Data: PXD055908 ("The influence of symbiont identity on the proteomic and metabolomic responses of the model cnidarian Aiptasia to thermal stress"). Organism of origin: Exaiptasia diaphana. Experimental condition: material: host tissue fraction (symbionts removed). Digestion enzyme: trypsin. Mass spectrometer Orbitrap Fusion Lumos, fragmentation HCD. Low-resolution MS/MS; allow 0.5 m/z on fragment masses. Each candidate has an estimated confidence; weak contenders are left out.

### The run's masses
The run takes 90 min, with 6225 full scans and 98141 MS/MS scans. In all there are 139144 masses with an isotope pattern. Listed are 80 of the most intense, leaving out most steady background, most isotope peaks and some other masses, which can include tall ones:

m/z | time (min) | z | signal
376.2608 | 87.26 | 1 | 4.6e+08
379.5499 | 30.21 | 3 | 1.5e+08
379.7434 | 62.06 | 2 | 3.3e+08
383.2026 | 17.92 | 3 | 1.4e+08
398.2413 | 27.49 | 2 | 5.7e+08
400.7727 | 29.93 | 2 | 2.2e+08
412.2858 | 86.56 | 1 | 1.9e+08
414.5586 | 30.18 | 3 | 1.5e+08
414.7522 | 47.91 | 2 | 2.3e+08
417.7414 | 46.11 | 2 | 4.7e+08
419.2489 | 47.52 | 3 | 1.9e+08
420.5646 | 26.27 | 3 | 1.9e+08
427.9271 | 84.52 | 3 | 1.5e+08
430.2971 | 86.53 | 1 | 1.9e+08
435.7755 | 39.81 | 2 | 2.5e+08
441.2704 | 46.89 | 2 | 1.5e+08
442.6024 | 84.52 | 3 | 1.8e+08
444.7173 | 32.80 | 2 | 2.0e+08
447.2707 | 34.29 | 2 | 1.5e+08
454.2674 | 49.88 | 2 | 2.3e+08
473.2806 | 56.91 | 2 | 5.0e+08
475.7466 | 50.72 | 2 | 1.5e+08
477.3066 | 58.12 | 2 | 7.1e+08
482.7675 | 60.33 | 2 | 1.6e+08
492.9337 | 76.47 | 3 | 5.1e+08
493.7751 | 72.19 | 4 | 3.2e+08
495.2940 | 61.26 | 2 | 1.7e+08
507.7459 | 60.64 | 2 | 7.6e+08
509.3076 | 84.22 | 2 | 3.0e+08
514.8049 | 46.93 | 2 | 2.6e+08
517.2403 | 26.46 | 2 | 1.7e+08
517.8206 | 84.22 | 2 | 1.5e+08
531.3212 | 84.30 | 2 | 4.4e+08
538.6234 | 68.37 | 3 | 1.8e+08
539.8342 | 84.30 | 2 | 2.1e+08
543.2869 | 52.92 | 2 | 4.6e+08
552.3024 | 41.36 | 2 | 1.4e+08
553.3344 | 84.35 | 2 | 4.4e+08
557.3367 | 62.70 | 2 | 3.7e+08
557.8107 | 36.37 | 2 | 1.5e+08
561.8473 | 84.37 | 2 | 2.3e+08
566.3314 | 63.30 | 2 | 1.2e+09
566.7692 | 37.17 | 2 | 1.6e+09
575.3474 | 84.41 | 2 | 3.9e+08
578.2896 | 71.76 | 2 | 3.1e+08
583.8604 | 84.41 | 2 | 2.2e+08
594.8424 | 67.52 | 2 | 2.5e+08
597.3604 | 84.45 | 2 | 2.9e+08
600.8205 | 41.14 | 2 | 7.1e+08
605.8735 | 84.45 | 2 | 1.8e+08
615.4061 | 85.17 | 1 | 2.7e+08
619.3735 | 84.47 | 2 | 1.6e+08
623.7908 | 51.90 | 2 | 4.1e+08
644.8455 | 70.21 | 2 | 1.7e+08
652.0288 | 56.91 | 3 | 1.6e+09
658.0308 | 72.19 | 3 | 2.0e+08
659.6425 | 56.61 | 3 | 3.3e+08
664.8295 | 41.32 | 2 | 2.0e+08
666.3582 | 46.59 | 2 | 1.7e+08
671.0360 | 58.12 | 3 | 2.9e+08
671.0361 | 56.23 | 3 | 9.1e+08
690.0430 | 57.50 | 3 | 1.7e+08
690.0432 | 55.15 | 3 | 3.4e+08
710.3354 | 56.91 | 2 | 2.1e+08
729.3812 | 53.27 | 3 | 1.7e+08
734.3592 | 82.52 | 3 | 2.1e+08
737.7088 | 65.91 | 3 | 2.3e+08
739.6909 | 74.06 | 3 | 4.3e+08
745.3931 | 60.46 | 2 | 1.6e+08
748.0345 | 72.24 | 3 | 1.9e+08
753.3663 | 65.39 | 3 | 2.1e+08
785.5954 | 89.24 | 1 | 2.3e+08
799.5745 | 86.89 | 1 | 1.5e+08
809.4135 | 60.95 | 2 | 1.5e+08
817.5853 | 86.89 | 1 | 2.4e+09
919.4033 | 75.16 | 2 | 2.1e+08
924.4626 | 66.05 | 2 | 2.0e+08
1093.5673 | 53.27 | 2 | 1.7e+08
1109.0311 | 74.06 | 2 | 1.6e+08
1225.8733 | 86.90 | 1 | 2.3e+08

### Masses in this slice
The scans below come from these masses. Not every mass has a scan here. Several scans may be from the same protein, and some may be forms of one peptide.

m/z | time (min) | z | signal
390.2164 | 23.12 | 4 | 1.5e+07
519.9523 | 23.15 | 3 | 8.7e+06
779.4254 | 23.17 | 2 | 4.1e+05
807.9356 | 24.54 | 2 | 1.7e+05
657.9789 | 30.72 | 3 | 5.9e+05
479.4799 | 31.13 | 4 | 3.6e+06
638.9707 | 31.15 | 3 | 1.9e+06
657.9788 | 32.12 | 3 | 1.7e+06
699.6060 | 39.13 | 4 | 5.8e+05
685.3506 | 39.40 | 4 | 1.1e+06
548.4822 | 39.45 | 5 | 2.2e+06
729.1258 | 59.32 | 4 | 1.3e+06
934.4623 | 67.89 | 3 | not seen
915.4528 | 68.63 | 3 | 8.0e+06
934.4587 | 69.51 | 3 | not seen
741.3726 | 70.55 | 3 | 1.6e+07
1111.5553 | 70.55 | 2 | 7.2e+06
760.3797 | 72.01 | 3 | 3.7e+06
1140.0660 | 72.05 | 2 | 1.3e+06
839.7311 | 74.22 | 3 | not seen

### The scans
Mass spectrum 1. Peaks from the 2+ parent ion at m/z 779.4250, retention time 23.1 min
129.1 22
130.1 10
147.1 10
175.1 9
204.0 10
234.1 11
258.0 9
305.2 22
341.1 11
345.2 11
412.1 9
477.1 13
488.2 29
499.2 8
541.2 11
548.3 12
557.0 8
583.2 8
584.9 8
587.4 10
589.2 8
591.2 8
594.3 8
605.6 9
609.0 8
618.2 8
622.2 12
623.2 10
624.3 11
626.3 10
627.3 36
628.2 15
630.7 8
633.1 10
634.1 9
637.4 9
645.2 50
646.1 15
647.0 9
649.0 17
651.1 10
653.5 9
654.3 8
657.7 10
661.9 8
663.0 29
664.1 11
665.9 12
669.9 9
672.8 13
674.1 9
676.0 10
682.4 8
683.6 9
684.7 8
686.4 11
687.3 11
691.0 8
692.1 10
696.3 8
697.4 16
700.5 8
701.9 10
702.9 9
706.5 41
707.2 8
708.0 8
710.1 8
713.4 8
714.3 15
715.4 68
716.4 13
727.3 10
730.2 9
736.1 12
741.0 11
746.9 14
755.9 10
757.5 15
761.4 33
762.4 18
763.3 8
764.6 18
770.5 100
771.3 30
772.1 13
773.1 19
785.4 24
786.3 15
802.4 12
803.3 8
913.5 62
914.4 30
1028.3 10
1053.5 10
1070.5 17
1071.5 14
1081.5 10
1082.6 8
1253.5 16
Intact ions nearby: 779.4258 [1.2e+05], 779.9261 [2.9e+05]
Marked peaks:
147.1 → y1 +K
234.1 → y2 +S
305.2 → y3 +A
477.1 → y5 +GD
548.3 → y6 +A
645.2 → y7 +P
1070.5 → y11
488.2 → b4
686.4 → b6 +PT
785.4 → b7 +V
913.5 → b8 +K
1081.5 → b10 +PA
1253.5 → b12 +GD
627.3 → b12++
706.5 → b14++ +AS
129.1 → y1-H2O
1053.5 → y11-NH3 or a10
770.5 → precursor-H2O++
646.1 → y7 isotope
786.3 → b7 isotope
914.4 → b8 isotope
1071.5 → y11 isotope
1082.6 → b10 isotope
Best match: SPFRPTVKPAGDASK, probability 99%

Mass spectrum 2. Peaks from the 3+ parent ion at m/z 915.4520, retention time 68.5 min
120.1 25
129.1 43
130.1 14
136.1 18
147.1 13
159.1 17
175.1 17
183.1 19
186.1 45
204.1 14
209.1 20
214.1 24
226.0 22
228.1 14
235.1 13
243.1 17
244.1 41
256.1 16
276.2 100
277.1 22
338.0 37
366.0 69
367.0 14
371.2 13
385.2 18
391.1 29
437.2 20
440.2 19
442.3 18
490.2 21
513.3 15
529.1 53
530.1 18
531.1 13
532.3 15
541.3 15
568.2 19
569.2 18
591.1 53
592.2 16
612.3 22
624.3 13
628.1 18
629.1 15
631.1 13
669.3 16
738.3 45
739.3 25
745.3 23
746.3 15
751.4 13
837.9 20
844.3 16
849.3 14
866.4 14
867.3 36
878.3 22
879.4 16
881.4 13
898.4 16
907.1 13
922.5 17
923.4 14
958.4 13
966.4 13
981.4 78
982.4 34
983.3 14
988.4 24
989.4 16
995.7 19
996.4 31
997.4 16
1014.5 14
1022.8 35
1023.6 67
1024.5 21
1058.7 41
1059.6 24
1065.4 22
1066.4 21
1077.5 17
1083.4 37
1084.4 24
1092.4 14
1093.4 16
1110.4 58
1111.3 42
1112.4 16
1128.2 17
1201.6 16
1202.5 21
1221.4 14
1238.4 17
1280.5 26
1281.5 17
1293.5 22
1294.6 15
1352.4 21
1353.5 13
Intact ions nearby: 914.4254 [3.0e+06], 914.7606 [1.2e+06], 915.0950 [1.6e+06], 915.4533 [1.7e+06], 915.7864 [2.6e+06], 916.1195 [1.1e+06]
Marked peaks:
175.1 → y1 +R
276.2 → y2 +T
391.1 → y3 +D
490.2 → y4 +V
738.3 → y6 +FT
867.3 → y7 +E
981.4 → y8 +N
1110.4 → y9 +E
1238.4 → y10 +Q
1352.4 → y11 +N
228.1 → b2 +VK
612.3 → b6
669.3 → b7 +G
881.4 → b9 +PD
996.4 → b10 +D
1083.4 → b11 +S
1293.5 → b13 +PI
1077.5 → b20++
1128.2 → b21++ +T
849.3 → y7-H2O
1093.4 → y9-NH3
1221.4 → y10-NH3
1065.4 → b11-H2O
591.1 → y5 or b12++
120.1 → Imm-F
739.3 → y6 isotope
982.4 → y8 isotope
997.4 → b10 isotope
1084.4 → b11 isotope
1111.3 → y9 isotope
1294.6 → b13 isotope
1353.5 → y11 isotope
Best match: VKVDGLGPDDSPIVNQENEFTVDTR, probability 99%

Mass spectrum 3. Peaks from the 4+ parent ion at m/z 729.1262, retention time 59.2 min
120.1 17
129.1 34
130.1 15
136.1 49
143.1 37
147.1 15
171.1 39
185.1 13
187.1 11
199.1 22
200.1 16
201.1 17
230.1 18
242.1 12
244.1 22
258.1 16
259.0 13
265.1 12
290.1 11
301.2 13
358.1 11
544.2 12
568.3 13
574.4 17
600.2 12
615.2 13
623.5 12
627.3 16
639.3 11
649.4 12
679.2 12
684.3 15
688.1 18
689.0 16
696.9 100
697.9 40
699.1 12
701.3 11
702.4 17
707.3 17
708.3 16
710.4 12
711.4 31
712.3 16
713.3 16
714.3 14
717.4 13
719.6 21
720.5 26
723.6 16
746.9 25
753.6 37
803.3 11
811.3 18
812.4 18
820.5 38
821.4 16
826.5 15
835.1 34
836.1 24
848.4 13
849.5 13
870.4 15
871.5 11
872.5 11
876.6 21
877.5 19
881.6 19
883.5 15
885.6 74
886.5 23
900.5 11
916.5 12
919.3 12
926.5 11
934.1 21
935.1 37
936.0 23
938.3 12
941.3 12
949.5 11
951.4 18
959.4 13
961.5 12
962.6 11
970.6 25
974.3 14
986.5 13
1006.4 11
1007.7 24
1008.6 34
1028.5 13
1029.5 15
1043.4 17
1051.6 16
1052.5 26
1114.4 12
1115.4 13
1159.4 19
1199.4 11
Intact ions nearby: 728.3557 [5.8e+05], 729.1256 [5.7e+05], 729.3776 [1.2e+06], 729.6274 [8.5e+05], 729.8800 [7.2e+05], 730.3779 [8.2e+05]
Marked peaks:
147.1 → y1 +K
710.4 → y6
1052.5 → y9 +EGR
696.9 → y12++ +PNE
753.6 → y13++ +I
835.1 → y14++ +Y
885.6 → y15++ +T
935.1 → y16++ +V
970.6 → y17++ +A
199.1 → b2 +VV
544.2 → b5 +EES
811.3 → b8 +PGI
974.3 → b9 +Y
129.1 → y1-H2O
848.4 → y7-H2O
171.1 → a2
136.1 → Imm-Y
Best match: VVEESPGIYAVTYIPNEEGRHNVNVK, probability 99%

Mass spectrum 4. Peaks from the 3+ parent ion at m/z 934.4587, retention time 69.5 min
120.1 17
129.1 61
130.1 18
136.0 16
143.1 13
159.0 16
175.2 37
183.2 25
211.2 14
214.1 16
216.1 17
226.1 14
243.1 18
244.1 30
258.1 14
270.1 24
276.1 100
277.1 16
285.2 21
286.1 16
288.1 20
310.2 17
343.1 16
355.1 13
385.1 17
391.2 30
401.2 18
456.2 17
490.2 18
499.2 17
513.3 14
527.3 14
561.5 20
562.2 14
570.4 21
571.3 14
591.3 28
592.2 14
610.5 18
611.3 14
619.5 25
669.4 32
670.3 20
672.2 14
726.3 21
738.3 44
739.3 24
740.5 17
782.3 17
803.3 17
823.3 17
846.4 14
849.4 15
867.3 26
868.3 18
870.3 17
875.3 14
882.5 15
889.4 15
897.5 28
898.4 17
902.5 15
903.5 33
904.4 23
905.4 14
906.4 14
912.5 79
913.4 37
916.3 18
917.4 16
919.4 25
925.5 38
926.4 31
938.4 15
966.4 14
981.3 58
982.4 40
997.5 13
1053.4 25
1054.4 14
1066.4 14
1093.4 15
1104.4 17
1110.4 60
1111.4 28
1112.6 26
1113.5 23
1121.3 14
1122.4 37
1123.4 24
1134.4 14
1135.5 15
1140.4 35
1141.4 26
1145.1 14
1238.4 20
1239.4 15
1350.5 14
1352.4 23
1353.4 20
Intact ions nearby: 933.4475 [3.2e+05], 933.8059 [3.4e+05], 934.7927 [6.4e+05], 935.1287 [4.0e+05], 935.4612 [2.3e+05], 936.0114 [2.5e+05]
Marked peaks:
175.2 → y1 +R
276.1 → y2 +T
391.2 → y3 +D
490.2 → y4 +V
591.3 → y5 +T
738.3 → y6 +F
867.3 → y7 +E
981.3 → y8 +N
1110.4 → y9 +E
1238.4 → y10 +Q
1352.4 → y11 +N
499.2 → b4
669.4 → b6 +GL
823.3 → b8 +GP
938.4 → b9 +D
1053.4 → b10 +D
527.3 → b10++
1140.4 → b11 +S
619.5 → b12++ +P
846.4 → b16++
1093.4 → y9-NH3
1122.4 → b11-H2O
726.3 → b7 or y12++
120.1 → Imm-F
739.3 → y6 isotope
868.3 → y7 isotope
982.4 → y8 isotope
1054.4 → b10 isotope
1111.4 → y9 isotope
1123.4 → b11-H2O isotope
1141.4 → b11 isotope
1239.4 → y10 isotope
1353.4 → y11 isotope
Best match: VKVD[+57.0215]GLGPDDSPIVNQENEFTVDTR, probability 25% / [+57.0215]-VKVDGLGPDDSPIVNQENEFTVDTR, probability 20% / VKVDGLGPD[+57.0215]DSPIVNQENEFTVDTR, probability 10% / VK[+57.0215]VDGLGPDDSPIVNQENEFTVDTR, probability 10%

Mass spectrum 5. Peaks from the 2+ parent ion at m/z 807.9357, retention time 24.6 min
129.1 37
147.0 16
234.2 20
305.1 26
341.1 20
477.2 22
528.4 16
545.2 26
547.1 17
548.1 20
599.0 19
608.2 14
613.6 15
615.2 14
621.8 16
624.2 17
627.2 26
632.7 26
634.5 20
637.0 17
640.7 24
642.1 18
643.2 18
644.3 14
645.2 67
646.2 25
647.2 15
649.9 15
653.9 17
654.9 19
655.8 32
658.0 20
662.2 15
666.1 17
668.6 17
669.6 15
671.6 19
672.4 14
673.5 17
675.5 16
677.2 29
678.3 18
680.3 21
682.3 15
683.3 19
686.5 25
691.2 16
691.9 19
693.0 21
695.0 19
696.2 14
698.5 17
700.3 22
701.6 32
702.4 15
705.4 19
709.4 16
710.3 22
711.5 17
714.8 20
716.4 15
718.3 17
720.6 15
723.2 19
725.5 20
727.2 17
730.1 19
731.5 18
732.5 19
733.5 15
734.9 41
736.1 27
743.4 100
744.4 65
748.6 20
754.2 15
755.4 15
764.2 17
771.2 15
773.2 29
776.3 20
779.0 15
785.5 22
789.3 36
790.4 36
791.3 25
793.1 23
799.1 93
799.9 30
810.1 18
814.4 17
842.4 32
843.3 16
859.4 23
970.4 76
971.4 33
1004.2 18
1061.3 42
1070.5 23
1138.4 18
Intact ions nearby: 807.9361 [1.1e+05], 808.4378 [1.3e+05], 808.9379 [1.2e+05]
Against scan 1, this peptide measures about 57.02 Da heavier. Shared peaks include scan 1's y1, y2, y3, y5, y6, y7 and y11. Shifted by that mass, divided by the ion's charge: that scan's b4 to 545.2, b6 to 743.4, b7 to 842.4, b8 to 970.4, b12++ to 655.8.
Marked peaks:
147.0 → y1 +K
234.2 → y2 +S
305.1 → y3 +A
477.2 → y5 +GD
548.1 → y6 +A
645.2 → y7 +P
1070.5 → y11
545.2 → b4
642.1 → b5 +P
743.4 → b6 +T
842.4 → b7 +V
970.4 → b8 +K
655.8 → b12++
734.9 → b14++ +AS
129.1 → y1-H2O
627.2 → y7-H2O
624.2 → b5-H2O
799.1 → precursor-H2O++
646.2 → y7 isotope
843.3 → b7 isotope
971.4 → b8 isotope
Best match: [+57.0215]-SPFRPTVKPAGDASK, probability 75%

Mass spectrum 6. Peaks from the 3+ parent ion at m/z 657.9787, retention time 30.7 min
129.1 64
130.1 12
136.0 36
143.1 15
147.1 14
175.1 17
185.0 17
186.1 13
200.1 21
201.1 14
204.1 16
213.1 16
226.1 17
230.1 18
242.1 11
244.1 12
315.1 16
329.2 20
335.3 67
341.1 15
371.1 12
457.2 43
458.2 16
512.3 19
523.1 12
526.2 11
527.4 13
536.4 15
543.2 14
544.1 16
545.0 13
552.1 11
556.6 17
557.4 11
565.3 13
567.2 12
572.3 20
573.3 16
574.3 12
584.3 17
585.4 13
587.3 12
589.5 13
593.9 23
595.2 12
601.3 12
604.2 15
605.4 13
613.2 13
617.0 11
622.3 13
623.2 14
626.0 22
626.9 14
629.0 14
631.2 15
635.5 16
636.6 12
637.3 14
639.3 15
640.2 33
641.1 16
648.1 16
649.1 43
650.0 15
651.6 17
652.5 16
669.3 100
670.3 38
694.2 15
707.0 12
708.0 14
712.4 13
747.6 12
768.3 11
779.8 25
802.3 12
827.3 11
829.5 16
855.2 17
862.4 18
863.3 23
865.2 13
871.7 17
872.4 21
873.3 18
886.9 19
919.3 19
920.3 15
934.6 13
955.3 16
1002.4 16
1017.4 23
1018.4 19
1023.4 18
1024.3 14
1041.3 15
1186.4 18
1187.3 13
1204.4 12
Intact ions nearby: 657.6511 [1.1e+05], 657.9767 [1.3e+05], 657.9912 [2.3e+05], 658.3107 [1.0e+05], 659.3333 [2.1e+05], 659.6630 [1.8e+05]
Marked peaks:
175.1 → y1 +R
329.2 → y3 +PG
457.2 → y4 +K
572.3 → y5 +D
669.3 → y6 +P
335.3 → y6++
707.0 → y12++
230.1 → b2 +DN
855.2 → b8
1204.4 → b11 +VSY
543.2 → b6-NH3
1023.4 → b10-H2O
827.3 → a8
136.0 → Imm-Y
458.2 → y4 isotope
670.3 → y6 isotope
1024.3 → b10-H2O isotope
Best match: DNGDGTH[+57.0215]TVSYVPDKPGR, probability 65%

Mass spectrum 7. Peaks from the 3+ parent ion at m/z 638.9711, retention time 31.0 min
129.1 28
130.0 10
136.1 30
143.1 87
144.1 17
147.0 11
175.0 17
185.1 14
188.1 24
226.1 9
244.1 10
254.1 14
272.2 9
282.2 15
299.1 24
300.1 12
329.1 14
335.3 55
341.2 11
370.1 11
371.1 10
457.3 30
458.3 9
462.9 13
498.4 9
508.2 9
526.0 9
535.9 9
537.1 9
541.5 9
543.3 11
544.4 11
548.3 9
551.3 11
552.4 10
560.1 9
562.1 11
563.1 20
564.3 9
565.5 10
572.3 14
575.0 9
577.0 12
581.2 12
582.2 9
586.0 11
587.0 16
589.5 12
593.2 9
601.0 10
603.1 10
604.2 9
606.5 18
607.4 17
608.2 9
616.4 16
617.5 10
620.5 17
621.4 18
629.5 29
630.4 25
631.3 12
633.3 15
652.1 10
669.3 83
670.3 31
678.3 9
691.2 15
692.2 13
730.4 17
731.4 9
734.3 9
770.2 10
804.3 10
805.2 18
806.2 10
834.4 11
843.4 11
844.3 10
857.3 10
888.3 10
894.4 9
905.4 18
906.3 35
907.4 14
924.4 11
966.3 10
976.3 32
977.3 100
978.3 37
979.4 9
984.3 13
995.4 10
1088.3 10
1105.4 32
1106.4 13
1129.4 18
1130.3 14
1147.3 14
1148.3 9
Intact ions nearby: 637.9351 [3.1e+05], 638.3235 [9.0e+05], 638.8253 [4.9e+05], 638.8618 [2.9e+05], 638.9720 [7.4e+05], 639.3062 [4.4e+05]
Marked peaks:
175.0 → y1 +R
329.1 → y3 +PG
457.3 → y4 +K
572.3 → y5 +D
669.3 → y6 +P
335.3 → y6++
678.3 → y12++
843.4 → y16++
560.1 → b6
984.3 → b10
1147.3 → b11 +Y
136.1 → Imm-Y
458.3 → y4 isotope
670.3 → y6 isotope
1148.3 → b11 isotope
Best match: DNGDGTHTVSYVPDKPGR, probability 99%

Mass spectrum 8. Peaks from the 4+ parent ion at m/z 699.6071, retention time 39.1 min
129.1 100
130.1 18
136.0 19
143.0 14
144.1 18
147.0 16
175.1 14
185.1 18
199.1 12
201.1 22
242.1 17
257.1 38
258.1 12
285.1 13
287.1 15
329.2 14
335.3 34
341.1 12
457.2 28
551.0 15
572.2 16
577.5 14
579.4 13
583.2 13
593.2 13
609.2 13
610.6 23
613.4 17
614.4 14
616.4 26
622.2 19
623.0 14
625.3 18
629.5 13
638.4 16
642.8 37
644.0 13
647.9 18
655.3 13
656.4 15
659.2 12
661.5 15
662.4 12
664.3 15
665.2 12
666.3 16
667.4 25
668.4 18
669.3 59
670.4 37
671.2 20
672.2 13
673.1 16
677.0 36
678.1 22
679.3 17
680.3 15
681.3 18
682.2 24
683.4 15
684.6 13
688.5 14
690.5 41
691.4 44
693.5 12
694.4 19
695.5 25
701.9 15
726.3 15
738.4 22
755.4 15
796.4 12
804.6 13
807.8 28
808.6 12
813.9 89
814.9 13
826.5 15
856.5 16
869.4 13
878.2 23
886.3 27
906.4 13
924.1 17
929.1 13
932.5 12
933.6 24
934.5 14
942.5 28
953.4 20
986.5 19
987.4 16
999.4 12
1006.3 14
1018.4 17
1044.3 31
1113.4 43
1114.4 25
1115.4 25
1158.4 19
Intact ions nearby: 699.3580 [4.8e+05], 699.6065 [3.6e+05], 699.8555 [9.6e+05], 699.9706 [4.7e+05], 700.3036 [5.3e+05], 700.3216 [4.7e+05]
Marked peaks:
175.1 → y1 +R
329.2 → y3 +PG
457.2 → y4 +K
572.2 → y5 +D
669.3 → y6 +P
335.3 → y6++
1018.4 → y9 +SYV
929.1 → y17++
986.5 → y18++ +D
813.9 → y22+++
583.2 → b5
613.4 → b11++
677.0 → b18+++
201.1 → a2
136.0 → Imm-Y
Best match: DIKPEIKDNGDGTH[+57.0215]TVSYVPDKPGR, probability 30% / DIKPEIKD[+57.0215]NGDGTHTVSYVPDKPGR, probability 20% / DIKPEIKDNGD[+57.0215]GTHTVSYVPDKPGR, probability 15%

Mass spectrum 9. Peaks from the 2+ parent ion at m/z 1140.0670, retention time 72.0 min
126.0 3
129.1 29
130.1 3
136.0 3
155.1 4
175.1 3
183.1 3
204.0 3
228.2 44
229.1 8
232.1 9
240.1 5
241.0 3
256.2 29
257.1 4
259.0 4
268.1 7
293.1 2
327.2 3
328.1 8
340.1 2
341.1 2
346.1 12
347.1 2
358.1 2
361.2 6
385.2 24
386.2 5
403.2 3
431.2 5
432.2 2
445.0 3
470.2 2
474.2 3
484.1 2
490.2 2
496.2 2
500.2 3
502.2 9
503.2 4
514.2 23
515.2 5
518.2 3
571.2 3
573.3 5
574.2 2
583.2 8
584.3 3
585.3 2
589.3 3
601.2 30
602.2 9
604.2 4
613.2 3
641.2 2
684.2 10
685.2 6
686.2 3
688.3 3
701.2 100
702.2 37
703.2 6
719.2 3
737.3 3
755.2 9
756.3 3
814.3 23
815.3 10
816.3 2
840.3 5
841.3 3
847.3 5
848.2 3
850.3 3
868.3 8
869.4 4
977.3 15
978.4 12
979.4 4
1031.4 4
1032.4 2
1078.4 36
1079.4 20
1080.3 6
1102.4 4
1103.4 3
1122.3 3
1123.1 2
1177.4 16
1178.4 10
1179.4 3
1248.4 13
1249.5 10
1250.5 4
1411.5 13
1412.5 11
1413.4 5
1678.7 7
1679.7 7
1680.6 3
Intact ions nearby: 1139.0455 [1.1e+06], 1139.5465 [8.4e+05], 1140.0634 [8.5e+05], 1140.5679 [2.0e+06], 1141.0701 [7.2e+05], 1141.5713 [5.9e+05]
Marked peaks:
175.1 → y1 +R
232.1 → y2 +G
361.2 → y3 +E
490.2 → y4 +E
604.2 → y5 +N
701.2 → y6 +P
814.3 → y7 +I
977.3 → y8 +Y
1078.4 → y9 +T
1177.4 → y10 +V
589.3 → y10++
1248.4 → y11 +A
1411.5 → y12 +Y
1678.7 → y15 +PGI
256.2 → b2 +[+57.0215]-VV
385.2 → b3 +E
514.2 → b4 +E
601.2 → b5 +S
755.2 → b7 +PG
868.3 → b8 +I
1031.4 → b9 +Y
1102.4 → b10 +A
684.2 → y6-NH3
496.2 → b4-H2O
583.2 → b5-H2O
737.3 → b7-H2O
850.3 → b8-H2O
129.1 → a1
228.2 → a2
573.3 → a5
840.3 → a8
136.0 → Imm-Y
386.2 → b3 isotope
515.2 → b4 isotope
584.3 → b5-H2O isotope
602.2 → b5 isotope
702.2 → y6 isotope
756.3 → b7 isotope
815.3 → y7 isotope
869.4 → b8 isotope
1032.4 → b9 isotope
1079.4 → y9 isotope
1103.4 → b10 isotope
1178.4 → y10 isotope
1249.5 → y11 isotope
1412.5 → y12 isotope
1679.7 → y15 isotope
Best match: [+57.0215]-VVEESPGIYAVTYIPNEEGR, probability 70%

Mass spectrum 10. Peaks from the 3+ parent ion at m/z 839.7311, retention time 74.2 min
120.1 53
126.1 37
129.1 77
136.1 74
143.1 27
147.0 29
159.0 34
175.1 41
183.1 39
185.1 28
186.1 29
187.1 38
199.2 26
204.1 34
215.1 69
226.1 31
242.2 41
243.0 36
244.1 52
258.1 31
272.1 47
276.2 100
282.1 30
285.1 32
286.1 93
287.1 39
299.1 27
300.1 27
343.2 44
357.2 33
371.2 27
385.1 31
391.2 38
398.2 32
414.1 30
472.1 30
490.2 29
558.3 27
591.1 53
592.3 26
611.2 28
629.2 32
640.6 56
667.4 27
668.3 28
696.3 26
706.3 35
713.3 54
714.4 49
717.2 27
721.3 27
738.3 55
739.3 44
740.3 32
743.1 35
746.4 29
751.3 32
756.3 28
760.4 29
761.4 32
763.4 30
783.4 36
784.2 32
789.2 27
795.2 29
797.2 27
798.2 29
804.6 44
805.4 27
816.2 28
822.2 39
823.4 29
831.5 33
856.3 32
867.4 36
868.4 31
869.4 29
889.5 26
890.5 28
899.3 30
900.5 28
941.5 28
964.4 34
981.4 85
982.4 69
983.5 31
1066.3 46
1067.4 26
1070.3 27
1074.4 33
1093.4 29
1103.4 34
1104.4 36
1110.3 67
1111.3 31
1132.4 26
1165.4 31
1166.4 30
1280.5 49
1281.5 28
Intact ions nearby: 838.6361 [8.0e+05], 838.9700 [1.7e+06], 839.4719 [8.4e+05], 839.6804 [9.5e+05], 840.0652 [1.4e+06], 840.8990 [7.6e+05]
Relative to scan 2, the neutral mass is about 227.16 Da lighter. The peaks in common include scan 2's y1, y2, y3, y4, y6, y7, y8 and y9. Moved by the same mass: scan 2's b6 to 385.1 (b4 here), b11 to 856.3 (b9 here).
Marked peaks:
175.1 → y1 +R
276.2 → y2 +T
391.2 → y3 +D
490.2 → y4 +V
591.1 → y5 +T
738.3 → y6 +F
867.4 → y7 +E
981.4 → y8 +N
1110.3 → y9 +E
783.4 → y13++
831.5 → y14++ +P
215.1 → b2 +VD
272.1 → b3 +G
385.1 → b4 +L
856.3 → b9
890.5 → b17++
472.1 → y4-H2O
721.3 → y6-NH3
1093.4 → y9-NH3
751.3 → b8-H2O
187.1 → a2
244.1 → a3
414.1 → a5
964.4 → b18++ or y8-NH3
120.1 → Imm-F
592.3 → y5 isotope
1111.3 → y9 isotope
Best match: VDGLGPDDSPIVNQENEFTVDTR, probability 99%

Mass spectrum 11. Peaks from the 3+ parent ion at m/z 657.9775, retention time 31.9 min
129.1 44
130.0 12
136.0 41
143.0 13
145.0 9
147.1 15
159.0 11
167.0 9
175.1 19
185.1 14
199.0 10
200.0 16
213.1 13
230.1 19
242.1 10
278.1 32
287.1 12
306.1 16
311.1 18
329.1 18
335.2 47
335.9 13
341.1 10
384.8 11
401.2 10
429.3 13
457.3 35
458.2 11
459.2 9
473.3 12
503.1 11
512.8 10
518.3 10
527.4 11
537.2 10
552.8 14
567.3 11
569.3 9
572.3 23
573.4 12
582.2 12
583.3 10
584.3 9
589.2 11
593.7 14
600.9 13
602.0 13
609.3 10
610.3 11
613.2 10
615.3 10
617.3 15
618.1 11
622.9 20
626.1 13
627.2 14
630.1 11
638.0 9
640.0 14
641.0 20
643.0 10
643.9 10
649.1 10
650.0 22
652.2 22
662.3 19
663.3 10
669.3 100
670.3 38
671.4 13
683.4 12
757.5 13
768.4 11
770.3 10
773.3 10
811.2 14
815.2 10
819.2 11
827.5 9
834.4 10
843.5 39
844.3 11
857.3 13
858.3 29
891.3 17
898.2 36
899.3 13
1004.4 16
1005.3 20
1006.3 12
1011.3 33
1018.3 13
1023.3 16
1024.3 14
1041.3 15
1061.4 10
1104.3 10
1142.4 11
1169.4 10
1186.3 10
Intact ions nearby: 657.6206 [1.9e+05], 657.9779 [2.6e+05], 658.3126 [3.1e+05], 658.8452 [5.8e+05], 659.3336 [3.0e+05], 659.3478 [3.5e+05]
Marked peaks:
175.1 → y1 +R
329.1 → y3 +PG
457.3 → y4 +K
572.3 → y5 +D
669.3 → y6 +P
335.2 → y6++
768.4 → y7 +V
757.5 → y14++
843.5 → y15++ +D[+57.0215]
287.1 → b3 +DNG
1041.3 → b10
136.0 → Imm-Y
458.2 → y4 isotope
670.3 → y6 isotope
Best match: DNGD[+57.0215]GTHTVSYVPDKPGR, probability 35% / DNGDGTH[+57.0215]TVSYVPDKPGR, probability 25% / [+57.0215]-DNGDGTHTVSYVPDKPGR, probability 10%

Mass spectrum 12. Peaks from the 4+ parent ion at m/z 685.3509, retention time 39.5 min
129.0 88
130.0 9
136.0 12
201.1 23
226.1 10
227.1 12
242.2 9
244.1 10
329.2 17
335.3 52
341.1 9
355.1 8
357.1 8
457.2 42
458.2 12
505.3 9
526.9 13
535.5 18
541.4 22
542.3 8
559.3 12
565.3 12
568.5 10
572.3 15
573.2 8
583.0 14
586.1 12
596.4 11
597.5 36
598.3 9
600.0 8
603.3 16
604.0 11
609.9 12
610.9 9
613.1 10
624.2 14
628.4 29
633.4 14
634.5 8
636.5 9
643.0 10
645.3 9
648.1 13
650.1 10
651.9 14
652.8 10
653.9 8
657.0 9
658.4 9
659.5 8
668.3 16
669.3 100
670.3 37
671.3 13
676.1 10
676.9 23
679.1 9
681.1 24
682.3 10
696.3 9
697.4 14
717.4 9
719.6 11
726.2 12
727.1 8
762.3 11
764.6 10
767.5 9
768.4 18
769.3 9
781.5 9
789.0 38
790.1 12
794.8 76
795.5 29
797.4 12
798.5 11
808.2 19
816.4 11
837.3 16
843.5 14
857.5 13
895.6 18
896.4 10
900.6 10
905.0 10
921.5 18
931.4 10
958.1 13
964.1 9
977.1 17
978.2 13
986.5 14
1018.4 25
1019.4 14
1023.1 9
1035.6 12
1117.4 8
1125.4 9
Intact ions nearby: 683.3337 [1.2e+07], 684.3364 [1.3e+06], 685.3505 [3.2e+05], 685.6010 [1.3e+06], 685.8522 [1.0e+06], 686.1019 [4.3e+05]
Compared with scan 7, the neutral mass is about 823.48 Da heavier. The peaks in common include scan 7's y3, y4, y5, y6, y6++ and y16++.
Marked peaks:
329.2 → y3 +PGR
457.2 → y4 +K
572.3 → y5 +D
669.3 → y6 +P
335.3 → y6++
768.4 → y7 +V
931.4 → y8 +Y
1018.4 → y9 +S
843.5 → y16++
900.6 → y17++ +N
958.1 → y18++ +D
794.8 → y22+++
357.1 → b3 +DIK
696.3 → b6 +PEI
565.3 → b5-H2O
201.1 → a2
1035.6 → b19++ or b9-H2O
136.0 → Imm-Y
458.2 → y4 isotope
670.3 → y6 isotope
769.3 → y7 isotope
1019.4 → y9 isotope
Best match: DIKPEIKDNGDGTHTVSYVPDKPGR, probability 99%

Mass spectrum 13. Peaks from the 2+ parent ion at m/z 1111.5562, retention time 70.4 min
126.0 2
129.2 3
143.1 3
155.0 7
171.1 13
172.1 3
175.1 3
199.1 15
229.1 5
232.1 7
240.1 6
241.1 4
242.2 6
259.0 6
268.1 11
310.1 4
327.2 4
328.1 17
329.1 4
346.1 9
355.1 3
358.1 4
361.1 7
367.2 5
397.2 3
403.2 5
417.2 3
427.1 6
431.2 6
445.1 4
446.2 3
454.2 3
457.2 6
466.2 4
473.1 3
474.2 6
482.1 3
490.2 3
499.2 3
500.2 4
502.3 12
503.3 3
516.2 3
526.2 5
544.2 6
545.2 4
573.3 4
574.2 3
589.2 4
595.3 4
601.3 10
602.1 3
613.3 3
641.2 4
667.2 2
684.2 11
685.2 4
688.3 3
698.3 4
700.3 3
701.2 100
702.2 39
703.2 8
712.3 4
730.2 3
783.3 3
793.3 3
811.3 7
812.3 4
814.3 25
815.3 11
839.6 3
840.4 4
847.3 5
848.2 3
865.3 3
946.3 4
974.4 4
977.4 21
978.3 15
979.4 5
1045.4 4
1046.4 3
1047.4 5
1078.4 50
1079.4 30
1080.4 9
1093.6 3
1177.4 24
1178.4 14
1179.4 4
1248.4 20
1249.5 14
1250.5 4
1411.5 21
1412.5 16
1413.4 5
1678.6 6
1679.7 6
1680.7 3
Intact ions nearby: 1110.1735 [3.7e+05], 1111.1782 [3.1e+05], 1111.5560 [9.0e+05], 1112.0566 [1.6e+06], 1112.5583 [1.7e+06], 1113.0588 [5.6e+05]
Relative to scan 3, the neutral mass is about 691.38 Da lighter. Shared peaks include scan 3's b2, b5, b8 and b9. Moved by the same mass, divided by the ion's charge: that scan's y9 to 361.1 (y3 here), y16++ to 589.2 (y10++ here).
Marked peaks:
175.1 → y1 +R
232.1 → y2 +G
361.1 → y3 +E
490.2 → y4 +E
701.2 → y6 +PN
814.3 → y7 +I
977.4 → y8 +Y
1078.4 → y9 +T
1177.4 → y10 +V
589.2 → y10++
1248.4 → y11 +A
1411.5 → y12 +Y
1678.6 → y15 +PGI
199.1 → b2 +VV
328.1 → b3 +E
457.2 → b4 +E
544.2 → b5 +S
641.2 → b6 +P
698.3 → b7 +G
811.3 → b8 +I
974.4 → b9 +Y
1045.4 → b10 +A
473.1 → y4-NH3
684.2 → y6-NH3
310.1 → b3-H2O
526.2 → b5-H2O
793.3 → b8-H2O
171.1 → a2
516.2 → a5
613.3 → a6
783.3 → a8
946.3 → a9
685.2 → y6-NH3 isotope
702.2 → y6 isotope
812.3 → b8 isotope
815.3 → y7 isotope
978.3 → y8 isotope
1079.4 → y9 isotope
1178.4 → y10 isotope
1249.5 → y11 isotope
1412.5 → y12 isotope
1679.7 → y15 isotope
Best match: VVEESPGIYAVTYIPNEEGR, probability 99%

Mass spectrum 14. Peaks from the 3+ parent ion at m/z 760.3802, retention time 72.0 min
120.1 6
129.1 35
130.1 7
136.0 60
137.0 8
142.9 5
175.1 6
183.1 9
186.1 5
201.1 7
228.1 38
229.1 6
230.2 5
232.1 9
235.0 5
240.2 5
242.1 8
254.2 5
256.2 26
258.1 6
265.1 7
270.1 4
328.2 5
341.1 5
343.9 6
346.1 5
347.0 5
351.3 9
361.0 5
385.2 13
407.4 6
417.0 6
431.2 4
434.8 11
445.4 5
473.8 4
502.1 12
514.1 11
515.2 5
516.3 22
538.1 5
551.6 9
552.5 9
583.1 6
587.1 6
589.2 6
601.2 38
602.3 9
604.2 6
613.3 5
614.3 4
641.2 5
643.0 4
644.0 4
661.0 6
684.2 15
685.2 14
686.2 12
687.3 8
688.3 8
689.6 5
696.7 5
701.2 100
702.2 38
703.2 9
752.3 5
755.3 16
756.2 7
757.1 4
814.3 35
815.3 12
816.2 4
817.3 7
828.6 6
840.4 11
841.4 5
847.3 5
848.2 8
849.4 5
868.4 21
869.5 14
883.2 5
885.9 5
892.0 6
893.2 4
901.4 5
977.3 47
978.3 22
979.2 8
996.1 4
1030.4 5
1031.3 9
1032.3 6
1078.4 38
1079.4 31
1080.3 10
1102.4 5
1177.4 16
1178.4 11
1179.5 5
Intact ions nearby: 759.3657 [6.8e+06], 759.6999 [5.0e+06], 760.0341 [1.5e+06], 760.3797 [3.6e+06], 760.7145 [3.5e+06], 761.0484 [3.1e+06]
Compared with scan 13, this peptide measures about 57.02 Da heavier. The peaks in common include that scan's y2, y3, y6, y7, y8, y9, y10 and y10++. Shifted by that mass: scan 13's b2 to 256.2, b3 to 385.2, b4 to 514.1, b7 to 755.3, b8 to 868.4.
Marked peaks:
175.1 → y1 +R
232.1 → y2 +G
361.0 → y3 +E
604.2 → y5 +NE
701.2 → y6 +P
351.3 → y6++
814.3 → y7 +I
977.3 → y8 +Y
1078.4 → y9 +T
1177.4 → y10 +V
589.2 → y10++
256.2 → b2 +[+57.0215]-VV
385.2 → b3 +E
514.1 → b4 +E
755.3 → b7 +SPG
868.4 → b8 +I
1031.3 → b9 +Y
516.3 → b9++
1102.4 → b10 +A
551.6 → b10++
587.1 → y5-NH3
684.2 → y6-NH3
583.1 → b5-H2O
129.1 → a1
228.1 → a2
601.2 → b5 or b11++
840.4 → a8 or y15++
136.0 → Imm-Y
515.2 → b4 isotope
702.2 → y6 isotope
756.2 → b7 isotope
815.3 → y7 isotope
869.5 → b8 isotope
978.3 → y8 isotope
1032.3 → b9 isotope
1079.4 → y9 isotope
1178.4 → y10 isotope
Best match: [+57.0215]-VVEESPGIYAVTYIPNEEGR, probability 60%

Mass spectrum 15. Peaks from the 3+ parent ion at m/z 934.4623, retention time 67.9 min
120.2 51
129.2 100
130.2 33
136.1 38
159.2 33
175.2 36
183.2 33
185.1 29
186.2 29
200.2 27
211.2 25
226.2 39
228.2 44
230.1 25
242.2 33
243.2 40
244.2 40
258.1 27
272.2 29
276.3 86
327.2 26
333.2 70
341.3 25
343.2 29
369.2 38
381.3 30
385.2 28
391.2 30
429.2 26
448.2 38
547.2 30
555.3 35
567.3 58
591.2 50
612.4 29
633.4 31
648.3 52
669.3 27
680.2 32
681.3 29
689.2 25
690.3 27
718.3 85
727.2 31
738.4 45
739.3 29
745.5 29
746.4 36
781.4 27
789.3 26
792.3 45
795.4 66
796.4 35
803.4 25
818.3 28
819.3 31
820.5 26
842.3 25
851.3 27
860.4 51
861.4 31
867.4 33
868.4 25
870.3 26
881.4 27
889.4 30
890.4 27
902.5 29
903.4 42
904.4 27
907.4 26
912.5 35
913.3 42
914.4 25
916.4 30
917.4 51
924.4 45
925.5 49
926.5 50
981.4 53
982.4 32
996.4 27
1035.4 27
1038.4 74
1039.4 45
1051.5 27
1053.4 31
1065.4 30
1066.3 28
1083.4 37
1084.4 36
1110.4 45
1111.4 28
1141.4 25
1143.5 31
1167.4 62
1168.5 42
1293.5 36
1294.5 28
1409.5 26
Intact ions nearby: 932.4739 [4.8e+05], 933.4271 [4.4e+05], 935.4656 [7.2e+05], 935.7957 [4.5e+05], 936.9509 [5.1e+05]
Compared with scan 2, this peptide measures about 57.03 Da heavier. Shared peaks include scan 2's b2, b6, b7, b9, b10, b11, y1 and y2. Shifted by that mass: that scan's y3 to 448.2, y4 to 547.2, y6 to 795.4, y7 to 924.4, y8 to 1038.4.
Marked peaks:
175.2 → y1 +R
276.3 → y2 +T
448.2 → y3 +D[+57.0215]
547.2 → y4 +V
648.3 → y5 +T
795.4 → y6 +F
924.4 → y7 +E
1038.4 → y8 +N
1167.4 → y9 +E
1409.5 → y11 +NQ
860.4 → y14++ +PIV
903.4 → y15++ +S
228.2 → b2 +VK
327.2 → b3 +V
612.4 → b6 +DGL
669.3 → b7 +G
881.4 → b9 +PD
996.4 → b10 +D
1083.4 → b11 +S
591.2 → b12++ +P
818.3 → b16++
258.1 → y2-H2O
907.4 → y7-NH3
1065.4 → b11-H2O
200.2 → a2
120.2 → Imm-F
796.4 → y6 isotope
1039.4 → y8 isotope
1168.5 → y9 isotope
Best match: VKVDGLGPDDSPIVNQENEFTVD[+57.0215]TR, probability 55% / VKVDGLGPDDSPIVNQENE[+57.0215]FTVDTR, probability 10% / VKVDGLGPDDSPIVNQE[+57.0215]NEFTVDTR, probability 5%

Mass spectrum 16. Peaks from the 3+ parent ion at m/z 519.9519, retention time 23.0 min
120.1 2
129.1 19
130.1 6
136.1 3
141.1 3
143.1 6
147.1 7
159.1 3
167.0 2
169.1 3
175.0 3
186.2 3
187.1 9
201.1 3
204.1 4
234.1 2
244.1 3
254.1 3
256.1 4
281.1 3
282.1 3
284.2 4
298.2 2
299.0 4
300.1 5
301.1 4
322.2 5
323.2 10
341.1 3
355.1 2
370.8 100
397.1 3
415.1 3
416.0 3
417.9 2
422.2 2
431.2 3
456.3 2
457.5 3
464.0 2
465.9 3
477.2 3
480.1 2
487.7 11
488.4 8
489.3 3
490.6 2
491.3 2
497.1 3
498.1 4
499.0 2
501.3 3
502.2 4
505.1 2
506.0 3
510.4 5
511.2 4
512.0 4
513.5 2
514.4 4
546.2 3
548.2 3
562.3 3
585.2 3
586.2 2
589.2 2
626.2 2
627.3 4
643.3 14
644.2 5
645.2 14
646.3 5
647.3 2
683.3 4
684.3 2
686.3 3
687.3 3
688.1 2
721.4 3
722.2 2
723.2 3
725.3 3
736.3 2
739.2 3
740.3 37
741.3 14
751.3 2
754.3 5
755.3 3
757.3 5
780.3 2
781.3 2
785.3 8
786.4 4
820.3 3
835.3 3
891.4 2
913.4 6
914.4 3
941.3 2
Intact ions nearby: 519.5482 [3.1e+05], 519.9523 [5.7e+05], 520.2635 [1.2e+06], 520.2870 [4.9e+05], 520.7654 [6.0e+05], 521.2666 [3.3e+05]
The same neutral mass as scan 1, at another charge and at about the same time. Shared peaks include scan 1's b6, b7, b8, y1, y2, y5, y6 and y7.
Marked peaks:
147.1 → y1 +K
234.1 → y2 +S
477.2 → y5 +GDA
548.2 → y6 +A
645.2 → y7 +P
323.2 → y7++
487.7 → y10++ +TVK
585.2 → b5
686.3 → b6 +T
785.3 → b7 +V
913.4 → b8 +K
129.1 → y1-H2O
120.1 → Imm-F
646.3 → y7 isotope
786.4 → b7 isotope
914.4 → b8 isotope
Best match: SPFRPTVKPAGDASK, probability 99%

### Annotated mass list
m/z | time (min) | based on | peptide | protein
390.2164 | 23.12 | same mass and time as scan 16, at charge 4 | SPFRPTVKPAGDASK | Calponin-homology (CH) domain-containing protein (A0A913WYH0)
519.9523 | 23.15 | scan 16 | SPFRPTVKPAGDASK | Calponin-homology (CH) domain-containing protein (A0A913WYH0)
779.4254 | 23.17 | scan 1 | SPFRPTVKPAGDASK | Calponin-homology (CH) domain-containing protein (A0A913WYH0)
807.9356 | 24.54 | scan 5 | [+57.0215]-SPFRPTVKPAGDASK (uncertain) | Calponin-homology (CH) domain-containing protein (A0A913WYH0), if the peptide is right
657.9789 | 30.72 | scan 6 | DNGDGTH[+57.0215]TVSYVPDKPGR (uncertain) | Calponin-homology (CH) domain-containing protein (A0A913WYH0), if the peptide is right
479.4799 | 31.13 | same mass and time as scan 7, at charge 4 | DNGDGTHTVSYVPDKPGR | Calponin-homology (CH) domain-containing protein (A0A913WYH0)
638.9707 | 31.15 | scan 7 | DNGDGTHTVSYVPDKPGR | Calponin-homology (CH) domain-containing protein (A0A913WYH0)
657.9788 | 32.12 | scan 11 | DNGD[+57.0215]GTHTVSYVPDKPGR (only a guess) | Calponin-homology (CH) domain-containing protein (A0A913WYH0), if the peptide is right
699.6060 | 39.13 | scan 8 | DIKPEIKDNGDGTH[+57.0215]TVSYVPDKPGR (only a guess) | Calponin-homology (CH) domain-containing protein (A0A913WYH0), if the peptide is right
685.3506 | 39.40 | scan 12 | DIKPEIKDNGDGTHTVSYVPDKPGR | Calponin-homology (CH) domain-containing protein (A0A913WYH0)
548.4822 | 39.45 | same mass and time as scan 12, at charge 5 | DIKPEIKDNGDGTHTVSYVPDKPGR | Calponin-homology (CH) domain-containing protein (A0A913WYH0)
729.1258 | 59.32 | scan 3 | VVEESPGIYAVTYIPNEEGRHNVNVK | Calponin-homology (CH) domain-containing protein (A0A913WYH0)
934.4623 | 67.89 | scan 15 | VKVDGLGPDDSPIVNQENEFTVD[+57.0215]TR (uncertain) | Calponin-homology (CH) domain-containing protein (A0A913WYH0), if the peptide is right
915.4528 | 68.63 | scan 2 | VKVDGLGPDDSPIVNQENEFTVDTR | Calponin-homology (CH) domain-containing protein (A0A913WYH0)
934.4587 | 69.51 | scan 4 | VKVD[+57.0215]GLGPDDSPIVNQENEFTVDTR (only a guess) | Calponin-homology (CH) domain-containing protein (A0A913WYH0), if the peptide is right
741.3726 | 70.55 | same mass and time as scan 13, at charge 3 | VVEESPGIYAVTYIPNEEGR | Calponin-homology (CH) domain-containing protein (A0A913WYH0)
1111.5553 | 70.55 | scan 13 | VVEESPGIYAVTYIPNEEGR | Calponin-homology (CH) domain-containing protein (A0A913WYH0)
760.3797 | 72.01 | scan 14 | [+57.0215]-VVEESPGIYAVTYIPNEEGR (uncertain) | Calponin-homology (CH) domain-containing protein (A0A913WYH0), if the peptide is right
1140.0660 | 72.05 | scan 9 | [+57.0215]-VVEESPGIYAVTYIPNEEGR (uncertain) | Calponin-homology (CH) domain-containing protein (A0A913WYH0), if the peptide is right
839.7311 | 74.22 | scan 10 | VDGLGPDDSPIVNQENEFTVDTR | Calponin-homology (CH) domain-containing protein (A0A913WYH0)

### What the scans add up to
- Scans 1, 2, 3, 7, 10, 12, 13 and 16: 7 peptides of Calponin-homology (CH) domain-containing protein (A0A913WYH0). These scans cover residues 1587-1612, 1678-1702 and 1717-1756 of its 3233 residues. Scans 4, 5, 6, 8, 9, 11, 14 and 15 may belong here too.